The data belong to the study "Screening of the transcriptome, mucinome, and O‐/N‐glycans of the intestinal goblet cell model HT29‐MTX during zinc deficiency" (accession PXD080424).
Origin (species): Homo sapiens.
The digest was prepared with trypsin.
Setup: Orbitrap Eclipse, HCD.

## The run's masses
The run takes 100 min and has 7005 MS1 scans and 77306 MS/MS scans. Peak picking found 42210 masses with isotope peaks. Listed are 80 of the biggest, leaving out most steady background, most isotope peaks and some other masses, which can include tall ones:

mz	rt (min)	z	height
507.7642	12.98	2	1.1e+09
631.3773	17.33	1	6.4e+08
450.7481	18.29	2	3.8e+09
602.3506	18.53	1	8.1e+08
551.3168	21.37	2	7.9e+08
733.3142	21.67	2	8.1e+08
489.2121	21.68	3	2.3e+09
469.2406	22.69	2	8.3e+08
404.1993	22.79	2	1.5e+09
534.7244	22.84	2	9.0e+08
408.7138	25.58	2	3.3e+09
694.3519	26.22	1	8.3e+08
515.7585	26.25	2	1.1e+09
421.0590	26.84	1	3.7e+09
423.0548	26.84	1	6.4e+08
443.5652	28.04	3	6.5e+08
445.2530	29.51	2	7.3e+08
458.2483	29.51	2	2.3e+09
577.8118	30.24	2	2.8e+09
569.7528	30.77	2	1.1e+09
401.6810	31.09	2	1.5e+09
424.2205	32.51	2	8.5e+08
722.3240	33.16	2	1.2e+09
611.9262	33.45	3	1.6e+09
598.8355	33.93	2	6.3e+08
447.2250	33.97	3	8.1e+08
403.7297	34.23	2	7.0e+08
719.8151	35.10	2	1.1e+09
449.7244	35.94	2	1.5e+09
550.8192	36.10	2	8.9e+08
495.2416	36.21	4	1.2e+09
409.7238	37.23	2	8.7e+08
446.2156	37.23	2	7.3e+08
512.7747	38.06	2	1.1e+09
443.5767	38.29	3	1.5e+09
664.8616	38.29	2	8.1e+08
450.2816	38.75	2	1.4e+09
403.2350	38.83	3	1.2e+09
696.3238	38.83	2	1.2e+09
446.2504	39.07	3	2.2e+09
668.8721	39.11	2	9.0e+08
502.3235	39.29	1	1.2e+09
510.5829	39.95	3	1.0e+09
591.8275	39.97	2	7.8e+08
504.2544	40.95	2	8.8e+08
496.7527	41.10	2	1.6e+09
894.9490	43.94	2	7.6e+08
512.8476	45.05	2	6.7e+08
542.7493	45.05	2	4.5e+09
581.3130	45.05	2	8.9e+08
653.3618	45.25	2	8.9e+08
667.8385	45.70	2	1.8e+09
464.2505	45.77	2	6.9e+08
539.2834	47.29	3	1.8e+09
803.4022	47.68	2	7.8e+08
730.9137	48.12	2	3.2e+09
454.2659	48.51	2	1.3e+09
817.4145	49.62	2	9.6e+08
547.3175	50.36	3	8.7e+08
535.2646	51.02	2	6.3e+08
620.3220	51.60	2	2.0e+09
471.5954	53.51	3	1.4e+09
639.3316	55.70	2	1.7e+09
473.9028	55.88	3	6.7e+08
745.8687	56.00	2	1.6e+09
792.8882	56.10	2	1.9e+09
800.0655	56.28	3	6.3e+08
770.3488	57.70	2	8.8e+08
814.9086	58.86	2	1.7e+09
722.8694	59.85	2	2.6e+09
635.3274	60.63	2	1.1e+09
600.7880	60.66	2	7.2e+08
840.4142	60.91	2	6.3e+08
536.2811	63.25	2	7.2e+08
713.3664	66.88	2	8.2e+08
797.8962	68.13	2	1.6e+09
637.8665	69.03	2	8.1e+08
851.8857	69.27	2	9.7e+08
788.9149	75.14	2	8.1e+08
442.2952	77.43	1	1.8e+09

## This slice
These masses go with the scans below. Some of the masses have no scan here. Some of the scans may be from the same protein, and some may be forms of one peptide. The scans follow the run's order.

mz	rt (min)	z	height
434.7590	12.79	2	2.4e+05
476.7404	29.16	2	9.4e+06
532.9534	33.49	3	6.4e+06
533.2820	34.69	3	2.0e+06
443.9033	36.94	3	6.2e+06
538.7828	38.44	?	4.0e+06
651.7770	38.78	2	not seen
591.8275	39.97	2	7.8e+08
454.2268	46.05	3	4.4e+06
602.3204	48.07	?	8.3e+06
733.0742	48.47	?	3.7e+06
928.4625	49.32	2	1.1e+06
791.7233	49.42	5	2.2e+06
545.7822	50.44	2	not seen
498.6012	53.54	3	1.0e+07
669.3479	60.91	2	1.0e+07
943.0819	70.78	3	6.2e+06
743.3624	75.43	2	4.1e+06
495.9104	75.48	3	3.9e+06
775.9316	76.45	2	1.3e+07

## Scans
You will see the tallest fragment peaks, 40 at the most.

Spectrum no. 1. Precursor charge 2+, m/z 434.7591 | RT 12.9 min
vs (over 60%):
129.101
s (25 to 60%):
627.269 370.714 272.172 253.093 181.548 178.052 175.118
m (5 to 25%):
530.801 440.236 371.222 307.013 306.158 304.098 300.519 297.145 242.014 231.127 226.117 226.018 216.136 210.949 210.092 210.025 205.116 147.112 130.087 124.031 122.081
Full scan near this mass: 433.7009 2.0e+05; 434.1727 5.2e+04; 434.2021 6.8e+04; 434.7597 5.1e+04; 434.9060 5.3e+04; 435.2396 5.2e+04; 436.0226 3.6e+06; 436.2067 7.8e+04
What it could be: not identified

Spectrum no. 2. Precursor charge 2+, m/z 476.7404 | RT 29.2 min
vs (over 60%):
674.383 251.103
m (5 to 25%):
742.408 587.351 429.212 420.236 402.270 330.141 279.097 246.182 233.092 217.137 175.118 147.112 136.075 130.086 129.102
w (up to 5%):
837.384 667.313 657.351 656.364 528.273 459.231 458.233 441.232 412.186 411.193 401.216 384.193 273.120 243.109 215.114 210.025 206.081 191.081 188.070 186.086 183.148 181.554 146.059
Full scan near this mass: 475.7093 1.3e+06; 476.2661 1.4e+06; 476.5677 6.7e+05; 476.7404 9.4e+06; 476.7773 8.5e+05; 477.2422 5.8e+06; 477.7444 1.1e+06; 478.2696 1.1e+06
What it could be:
1) DYSGQGVVK | confident, 99%
Source protein: WD repeat-containing protein 1 (WDR1, O75083)
Fragment ions:
m/z 147.112: y1+
m/z 246.182: y2+
m/z 402.270: y4+
m/z 587.351: y6+
m/z 674.383: y7+
m/z 279.097: b2+
m/z 129.102: y1-H2O+
m/z 130.086: y1-NH3+
m/z 657.351: y7-NH3+
m/z 251.103: a2+
m/z 186.086: GQ internal
m/z 243.109: GQG internal
m/z 273.120: SGQ internal
m/z 330.141: SGQG internal
m/z 136.075: imm. Y

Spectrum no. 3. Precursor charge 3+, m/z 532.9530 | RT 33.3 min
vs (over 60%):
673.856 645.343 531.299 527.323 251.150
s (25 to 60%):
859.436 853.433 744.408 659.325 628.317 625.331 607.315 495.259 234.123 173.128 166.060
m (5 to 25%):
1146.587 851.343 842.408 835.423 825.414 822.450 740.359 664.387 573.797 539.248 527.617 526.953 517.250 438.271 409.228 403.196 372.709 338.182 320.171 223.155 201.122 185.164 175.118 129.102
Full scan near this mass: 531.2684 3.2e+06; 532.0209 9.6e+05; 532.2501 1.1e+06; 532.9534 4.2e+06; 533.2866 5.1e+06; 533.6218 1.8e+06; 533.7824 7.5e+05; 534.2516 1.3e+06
What it could be:
1) LHSISSIDVNGGNRK | confident, 99%
Source protein: Low-density lipoprotein receptor (LDLR, P01130)
Fragment ions:
m/z 531.299: y5+
m/z 645.343: y6+
m/z 744.408: y7+
m/z 372.709: y7++
m/z 859.436: y8+
m/z 1146.587: y11+
m/z 573.797: y11++
m/z 673.856: y13++
m/z 495.259: y14+++
m/z 251.150: b2+
m/z 338.182: b3+
m/z 625.331: b6+
m/z 853.433: b8+
m/z 129.102: y1-H2O+
m/z 628.317: y6-NH3+
m/z 842.408: y8-NH3+
m/z 320.171: b3-H2O+
m/z 607.315: b6-H2O+
m/z 835.423: b8-H2O+
m/z 223.155: a2+
m/z 526.953: p-H2O+++
m/z 173.128: SI-CO internal
m/z 201.122: SI internal

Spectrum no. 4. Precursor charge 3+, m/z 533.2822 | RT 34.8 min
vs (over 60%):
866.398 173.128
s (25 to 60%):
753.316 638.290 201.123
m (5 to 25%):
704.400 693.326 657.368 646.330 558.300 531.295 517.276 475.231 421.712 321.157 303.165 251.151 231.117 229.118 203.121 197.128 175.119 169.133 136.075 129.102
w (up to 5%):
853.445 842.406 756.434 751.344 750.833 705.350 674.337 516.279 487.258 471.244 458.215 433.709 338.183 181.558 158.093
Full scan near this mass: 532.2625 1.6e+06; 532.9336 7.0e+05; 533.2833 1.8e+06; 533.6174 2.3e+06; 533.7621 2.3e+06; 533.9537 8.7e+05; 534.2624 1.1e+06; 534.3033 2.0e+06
Compared with scan 3, the neutral mass is about 0.99 Da heavier. Recurring here: scan 3's b2+, b3+ and b8+. Shifted by that mass: that scan's y6+ to 646.330.
What it could be:
1) LHSISSIDVN[Deamidated]GGNRK | leaning, 80%
2) KLDYGQHVVAGTPGR | doubtful, 10%
The fragments do not clearly separate these candidates.
Source protein: Low-density lipoprotein receptor (LDLR, P01130), if the peptide is right
Fragment ions, assuming the first:
m/z 646.330: y6+
m/z 487.258: y9++
m/z 251.151: b2+
m/z 338.183: b3+
m/z 853.445: b8+
m/z 129.102: y1-H2O+
m/z 842.406: y8-H2O+
m/z 421.712: y8-H2O++

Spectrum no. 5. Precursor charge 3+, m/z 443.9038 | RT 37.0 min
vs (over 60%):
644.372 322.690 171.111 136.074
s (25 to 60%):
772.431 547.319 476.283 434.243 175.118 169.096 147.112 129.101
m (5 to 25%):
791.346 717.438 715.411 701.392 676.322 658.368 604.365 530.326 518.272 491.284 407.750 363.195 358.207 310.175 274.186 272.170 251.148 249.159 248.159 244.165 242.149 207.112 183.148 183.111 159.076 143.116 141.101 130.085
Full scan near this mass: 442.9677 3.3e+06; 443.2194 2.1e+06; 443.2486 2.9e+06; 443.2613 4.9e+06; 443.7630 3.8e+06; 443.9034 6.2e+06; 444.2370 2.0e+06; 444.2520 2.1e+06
What it could be:
1) IYEGAYHVLHK | tentative, 60%
Source protein: Monoglyceride lipase (MGLL, Q99685), if the peptide is right
Fragment ions:
m/z 147.112: y1+
m/z 434.243: y7++
m/z 129.101: y1-H2O+
m/z 130.085: y1-NH3+
m/z 518.272: y9-H2O++
m/z 249.159: a2+
m/z 136.074: imm. Y
Looks chimeric with: LGAPALTSR, 2+, precursor 443.26. Ions: b2+ 171.111, y1+ 175.118, b3+ 242.149, y4+ 476.283, y5+ 547.319, y6+ 644.372, y7+ 715.411, y8+ 772.431

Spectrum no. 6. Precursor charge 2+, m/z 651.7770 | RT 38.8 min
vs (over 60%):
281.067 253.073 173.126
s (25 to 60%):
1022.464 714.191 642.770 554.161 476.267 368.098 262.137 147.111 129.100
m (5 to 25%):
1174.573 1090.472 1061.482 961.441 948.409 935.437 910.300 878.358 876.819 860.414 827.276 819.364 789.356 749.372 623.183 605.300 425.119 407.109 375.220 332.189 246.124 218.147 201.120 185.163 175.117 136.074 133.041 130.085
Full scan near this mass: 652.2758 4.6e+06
What it could be:
1) C[Pyro-carbamidomethyl]HSGEC[Carbamidomethyl]ITLDK | leaning, 75%
Source protein: Low-density lipoprotein receptor (LDLR, P01130), if the peptide is right
Fragment ions:
m/z 147.111: y1+
m/z 262.137: y2+
m/z 375.220: y3+
m/z 476.267: y4+
m/z 749.372: y6+
m/z 935.437: y8+
m/z 1022.464: y9+
m/z 281.067: b2+
m/z 368.098: b3+
m/z 425.119: b4+
m/z 554.161: b5+
m/z 714.191: b6+
m/z 827.276: b7+
m/z 129.100: y1-H2O+
m/z 130.085: y1-NH3+
m/z 860.414: y7-H2O+
m/z 407.109: b4-H2O+
m/z 910.300: b8-H2O+
m/z 253.073: a2+
m/z 642.770: p-H2O++
m/z 133.041: imm. C(cam)

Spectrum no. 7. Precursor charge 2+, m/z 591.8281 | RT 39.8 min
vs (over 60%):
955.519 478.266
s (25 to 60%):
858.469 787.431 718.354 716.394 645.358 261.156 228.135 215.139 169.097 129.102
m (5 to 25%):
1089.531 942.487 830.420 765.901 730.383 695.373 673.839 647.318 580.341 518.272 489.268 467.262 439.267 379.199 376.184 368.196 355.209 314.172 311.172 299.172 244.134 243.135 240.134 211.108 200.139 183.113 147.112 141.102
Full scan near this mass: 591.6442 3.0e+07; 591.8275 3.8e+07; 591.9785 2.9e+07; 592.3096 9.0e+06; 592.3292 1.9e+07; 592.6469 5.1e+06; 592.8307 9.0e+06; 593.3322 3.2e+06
What it could be:
1) AGVAAPATQVAQV | doubtful, 30%
2) INPETDLPRK | doubtful, 25%
The fragments do not clearly separate these candidates.
Source protein: Plectin (PLEC, Q15149), if the peptide is right
Fragment ions, assuming the first:
m/z 645.358: y6+
m/z 716.394: y7+
m/z 955.519: y10+
m/z 228.135: b3+
m/z 299.172: b4+
m/z 467.262: b6+
m/z 200.139: a3+
m/z 439.267: a6+
m/z 240.134: AAP internal
m/z 311.172: AAPA internal

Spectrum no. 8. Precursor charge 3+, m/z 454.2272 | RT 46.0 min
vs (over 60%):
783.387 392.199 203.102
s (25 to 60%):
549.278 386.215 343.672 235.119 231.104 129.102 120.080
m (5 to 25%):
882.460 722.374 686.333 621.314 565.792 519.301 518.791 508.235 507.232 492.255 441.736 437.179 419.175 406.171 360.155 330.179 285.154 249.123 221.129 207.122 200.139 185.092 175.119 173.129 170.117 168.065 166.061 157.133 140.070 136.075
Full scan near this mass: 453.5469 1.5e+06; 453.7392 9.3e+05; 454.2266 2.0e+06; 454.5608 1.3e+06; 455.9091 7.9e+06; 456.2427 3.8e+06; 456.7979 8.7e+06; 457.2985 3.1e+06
What it could be:
1) FTETRKM[Oxidation]FER | fairly confident, 90%
Source protein: Neurabin-1 (PPP1R9A, Q9ULJ8)
Fragment ions:
m/z 175.119: y1+
m/z 882.460: y6+
m/z 441.736: y6++
m/z 492.255: y7++
m/z 249.123: b2+
m/z 360.155: b3-H2O+
m/z 221.129: a2+
m/z 120.080: imm. F

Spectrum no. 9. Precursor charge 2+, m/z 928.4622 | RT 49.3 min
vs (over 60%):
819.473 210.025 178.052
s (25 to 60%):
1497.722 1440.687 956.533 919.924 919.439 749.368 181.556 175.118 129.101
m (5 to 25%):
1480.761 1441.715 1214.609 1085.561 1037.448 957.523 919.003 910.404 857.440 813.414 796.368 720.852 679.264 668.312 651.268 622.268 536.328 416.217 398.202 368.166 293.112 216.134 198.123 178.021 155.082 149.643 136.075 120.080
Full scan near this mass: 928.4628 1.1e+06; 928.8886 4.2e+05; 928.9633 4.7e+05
What it could be:
1) [Acetyl]-TSKGPEEEHPSVTLFR | confident, 99%
Source protein: Aminoacylase-1 (ACY1, Q03154)
Fragment ions:
m/z 175.118: y1+
m/z 536.328: y4+
m/z 819.473: y7+
m/z 956.533: y8+
m/z 1085.561: y9+
m/z 1214.609: y10+
m/z 1440.687: y12+
m/z 720.852: y12++
m/z 1497.722: y13+
m/z 749.368: y13++
m/z 813.414: y14++
m/z 416.217: b4+
m/z 1037.448: b9+
m/z 398.202: b4-H2O+
m/z 155.082: GP internal
m/z 198.123: SK-H2O internal
m/z 216.134: SK internal
m/z 120.080: imm. F

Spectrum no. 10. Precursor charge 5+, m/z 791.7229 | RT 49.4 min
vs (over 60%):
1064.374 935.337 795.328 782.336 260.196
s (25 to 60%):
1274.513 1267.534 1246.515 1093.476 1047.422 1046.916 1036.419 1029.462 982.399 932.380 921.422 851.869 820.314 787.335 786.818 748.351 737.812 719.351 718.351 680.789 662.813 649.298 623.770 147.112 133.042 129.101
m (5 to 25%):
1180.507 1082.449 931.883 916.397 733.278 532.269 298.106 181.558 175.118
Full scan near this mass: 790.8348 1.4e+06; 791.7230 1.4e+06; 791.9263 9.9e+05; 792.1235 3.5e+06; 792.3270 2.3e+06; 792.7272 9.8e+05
What it could be:
1) DC[Carbamidomethyl]RDWSDEPIKEC[Carbamidomethyl]GTNEC[Carbamidomethyl]LDNNGGC[Carbamidomethyl]SHVC[Carbamidomethyl]NDLK | confident, 99%
Source protein: Low-density lipoprotein receptor (LDLR, P01130)
Fragment ions:
m/z 147.112: y1+
m/z 260.196: y2+
m/z 649.298: y5+
m/z 1246.515: y11+
m/z 623.770: y11++
m/z 680.789: y12++
m/z 737.812: y13++
m/z 795.328: y14++
m/z 851.869: y15++
m/z 931.883: y16++
m/z 733.278: b5+
m/z 820.314: b6+
m/z 935.337: b7+
m/z 1064.374: b8+
m/z 1274.513: b10+
m/z 982.399: b16++
m/z 1046.916: b17++
m/z 129.101: y1-H2O+
m/z 786.818: y14-NH3++
m/z 133.042: imm. C(cam)
m/z 932.380: y16++ isotope
m/z 1047.422: b17++ isotope

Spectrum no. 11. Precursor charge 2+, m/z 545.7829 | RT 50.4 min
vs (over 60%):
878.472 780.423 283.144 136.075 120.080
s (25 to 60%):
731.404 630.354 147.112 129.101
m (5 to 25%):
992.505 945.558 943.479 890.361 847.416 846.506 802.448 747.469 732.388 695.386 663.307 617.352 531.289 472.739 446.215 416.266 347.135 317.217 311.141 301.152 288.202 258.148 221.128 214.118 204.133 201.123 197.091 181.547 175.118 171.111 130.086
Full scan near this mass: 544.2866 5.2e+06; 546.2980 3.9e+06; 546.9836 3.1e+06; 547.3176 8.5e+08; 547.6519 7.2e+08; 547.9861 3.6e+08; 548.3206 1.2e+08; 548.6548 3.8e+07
What it could be:
1) FYYNSVIGK | confident, 99%
Source protein: Tissue factor pathway inhibitor (TFPI, P10646)
Fragment ions:
m/z 147.112: y1+
m/z 204.133: y2+
m/z 317.217: y3+
m/z 617.352: y6+
m/z 780.423: y7+
m/z 943.479: y8+
m/z 311.141: b2+
m/z 129.101: y1-H2O+
m/z 130.086: y1-NH3+
m/z 283.144: a2+
m/z 171.111: IG internal
m/z 301.152: NSV internal
m/z 120.080: imm. F
m/z 136.075: imm. Y
Looks chimeric with: VNFTVDQIR, 2+, precursor 546.30. Ions: y1+ 175.118, b2+ 214.118, y2+ 288.202, y4+ 531.289, y5+ 630.354, y6+ 731.404, y7+ 878.472

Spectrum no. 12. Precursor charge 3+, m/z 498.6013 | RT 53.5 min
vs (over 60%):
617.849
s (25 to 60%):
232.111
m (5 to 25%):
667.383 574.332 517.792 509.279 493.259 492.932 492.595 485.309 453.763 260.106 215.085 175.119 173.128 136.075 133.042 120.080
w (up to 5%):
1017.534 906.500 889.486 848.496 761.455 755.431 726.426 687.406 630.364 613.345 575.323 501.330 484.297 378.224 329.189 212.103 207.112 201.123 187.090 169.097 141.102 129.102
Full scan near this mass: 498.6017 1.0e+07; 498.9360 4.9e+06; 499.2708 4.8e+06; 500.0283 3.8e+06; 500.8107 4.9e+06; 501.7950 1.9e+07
What it could be:
1) C[Carbamidomethyl]VSIQYLEAVRR | confident, 99%
Source protein: Aminoacylase-1 (ACY1, Q03154)
Fragment ions:
m/z 175.119: y1+
m/z 501.330: y4+
m/z 630.364: y5+
m/z 453.763: y7++
m/z 517.792: y8++
m/z 574.332: y9++
m/z 617.849: y10++
m/z 667.383: y11++
m/z 260.106: b2+
m/z 484.297: y4-NH3+
m/z 613.345: y5-NH3+
m/z 726.426: y6-NH3+
m/z 889.486: y7-NH3+
m/z 509.279: y8-NH3++
m/z 133.042: a1+
m/z 232.111: a2+
m/z 492.595: p-H2O+++
m/z 173.128: SI-CO internal
m/z 201.123: SI internal
m/z 136.075: imm. Y
m/z 492.932: p-H2O+++ isotope

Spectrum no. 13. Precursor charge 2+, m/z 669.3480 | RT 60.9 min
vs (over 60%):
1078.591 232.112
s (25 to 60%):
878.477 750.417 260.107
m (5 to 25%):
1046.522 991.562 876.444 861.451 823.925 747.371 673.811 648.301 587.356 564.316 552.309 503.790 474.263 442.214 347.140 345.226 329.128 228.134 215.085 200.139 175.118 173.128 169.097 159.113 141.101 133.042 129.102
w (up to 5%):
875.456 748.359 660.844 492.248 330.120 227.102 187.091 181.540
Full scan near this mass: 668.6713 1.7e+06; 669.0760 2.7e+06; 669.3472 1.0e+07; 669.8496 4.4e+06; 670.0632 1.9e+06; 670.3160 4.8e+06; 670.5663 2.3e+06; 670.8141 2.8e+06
Compared with scan 12, the neutral mass is about 156.10 Da lighter. Recurring here: scan 12's b2+ and y1+. Shifted by that mass: scan 12's y4+ to 345.226 (y3+ here), y5+ to 474.263 (y4+ here).
What it could be:
1) C[Carbamidomethyl]VSIQYLEAVR | confident, 99%
Source protein: Aminoacylase-1 (ACY1, Q03154)
Fragment ions:
m/z 175.118: y1+
m/z 345.226: y3+
m/z 474.263: y4+
m/z 587.356: y5+
m/z 750.417: y6+
m/z 878.477: y7+
m/z 991.562: y8+
m/z 1078.591: y9+
m/z 260.107: b2+
m/z 347.140: b3+
m/z 861.451: y7-NH3+
m/z 329.128: b3-H2O+
m/z 442.214: b4-H2O+
m/z 133.042: a1+
m/z 232.112: a2+
m/z 660.844: p-NH3++
m/z 492.248: SIQY internal

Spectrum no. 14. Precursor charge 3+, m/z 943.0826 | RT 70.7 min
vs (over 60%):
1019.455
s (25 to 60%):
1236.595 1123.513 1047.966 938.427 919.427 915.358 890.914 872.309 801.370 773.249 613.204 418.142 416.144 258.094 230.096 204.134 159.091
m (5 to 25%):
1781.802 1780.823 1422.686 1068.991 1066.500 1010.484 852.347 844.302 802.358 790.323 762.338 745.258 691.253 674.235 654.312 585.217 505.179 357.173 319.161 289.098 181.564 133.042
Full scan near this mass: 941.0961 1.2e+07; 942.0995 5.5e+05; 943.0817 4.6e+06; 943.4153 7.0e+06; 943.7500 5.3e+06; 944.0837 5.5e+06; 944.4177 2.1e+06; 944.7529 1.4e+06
What it could be: no peptide assigned

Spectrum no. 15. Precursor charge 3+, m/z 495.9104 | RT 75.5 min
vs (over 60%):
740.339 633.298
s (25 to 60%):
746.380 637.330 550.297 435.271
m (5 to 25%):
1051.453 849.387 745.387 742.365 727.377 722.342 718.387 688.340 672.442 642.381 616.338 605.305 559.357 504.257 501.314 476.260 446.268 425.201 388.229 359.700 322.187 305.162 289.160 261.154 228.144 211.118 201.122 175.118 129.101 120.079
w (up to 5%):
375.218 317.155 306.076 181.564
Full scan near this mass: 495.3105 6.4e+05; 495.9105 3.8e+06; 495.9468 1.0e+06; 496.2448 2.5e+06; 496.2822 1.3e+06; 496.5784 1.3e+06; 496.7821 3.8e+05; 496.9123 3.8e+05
What it could be:
1) ARFEELCSDLFR | confident, 99%
Source protein: Heat shock 70 kDa protein 1A (HSPA1A, P0DMV8) (or a close relative)
Fragment ions:
m/z 175.118: y1+
m/z 322.187: y2+
m/z 435.271: y3+
m/z 550.297: y4+
m/z 637.330: y5+
m/z 740.339: y6+
m/z 228.144: b2+
m/z 375.218: b3+
m/z 504.257: b4+
m/z 633.298: b5+
m/z 317.155: b5++
m/z 746.380: b6+
m/z 849.387: b7+
m/z 425.201: b7++
m/z 1051.453: b9+
m/z 305.162: y2-NH3+
m/z 211.118: b2-NH3+
m/z 476.260: a4+
m/z 605.305: a5+
m/z 718.387: a6+
m/z 306.076: CSD internal
m/z 120.079: imm. F

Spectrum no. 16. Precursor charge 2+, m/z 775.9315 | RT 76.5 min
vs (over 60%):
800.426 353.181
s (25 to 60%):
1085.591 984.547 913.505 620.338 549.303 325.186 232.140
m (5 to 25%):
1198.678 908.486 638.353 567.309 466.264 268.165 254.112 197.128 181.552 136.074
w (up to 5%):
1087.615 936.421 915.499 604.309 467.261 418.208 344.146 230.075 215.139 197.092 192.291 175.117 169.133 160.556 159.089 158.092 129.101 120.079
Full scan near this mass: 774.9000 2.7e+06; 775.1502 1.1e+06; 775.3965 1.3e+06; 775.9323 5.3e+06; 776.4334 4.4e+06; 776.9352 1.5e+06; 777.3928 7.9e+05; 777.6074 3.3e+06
What it could be: no reliable match

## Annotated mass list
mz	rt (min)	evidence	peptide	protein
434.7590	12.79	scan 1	unassigned	-
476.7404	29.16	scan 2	DYSGQGVVK	WDR1
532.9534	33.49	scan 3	LHSISSIDVNGGNRK	LDLR
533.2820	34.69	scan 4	LHSISSIDVN[Deamidated]GGNRK (uncertain)	LDLR, if the peptide is right
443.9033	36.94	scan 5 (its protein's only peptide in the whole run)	IYEGAYHVLHK (uncertain)	MGLL, if the peptide is right (rests on one peptide)
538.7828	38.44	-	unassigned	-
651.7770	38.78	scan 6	C[Pyro-carbamidomethyl]HSGEC[Carbamidomethyl]ITLDK (uncertain)	LDLR, if the peptide is right
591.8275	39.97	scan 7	AGVAAPATQVAQV (only a guess)	PLEC, if the peptide is right
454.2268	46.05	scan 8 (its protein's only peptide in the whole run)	FTETRKM[Oxidation]FER	PPP1R9A (rests on one peptide)
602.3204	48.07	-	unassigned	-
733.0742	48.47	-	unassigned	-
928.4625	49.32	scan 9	[Acetyl]-TSKGPEEEHPSVTLFR	ACY1
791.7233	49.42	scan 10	DC[Carbamidomethyl]RDWSDEPIKEC[Carbamidomethyl]GTNEC[Carbamidomethyl]LDNNGGC[Carbamidomethyl]SHVC[Carbamidomethyl]NDLK	LDLR
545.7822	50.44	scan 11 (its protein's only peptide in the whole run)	FYYNSVIGK	TFPI (rests on one peptide)
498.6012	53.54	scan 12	C[Carbamidomethyl]VSIQYLEAVRR	ACY1
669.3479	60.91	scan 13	C[Carbamidomethyl]VSIQYLEAVR	ACY1
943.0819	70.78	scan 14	unassigned	-
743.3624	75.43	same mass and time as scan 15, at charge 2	ARFEELCSDLFR	HSPA1A (or a close relative)
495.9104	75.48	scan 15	ARFEELCSDLFR	HSPA1A (or a close relative)
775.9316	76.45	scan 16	unassigned	-

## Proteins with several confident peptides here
- Scans 3 and 10: 2 peptides of Low-density lipoprotein receptor (LDLR, P01130). These scans cover residues 301-333 and 582-596 of its 860 residues. Scans 4 and 6 may belong here too.
- Scans 9, 12 and 13: 3 peptides of Aminoacylase-1 (ACY1, Q03154). These scans cover residues 2-17 and 116-127 of its 408 residues.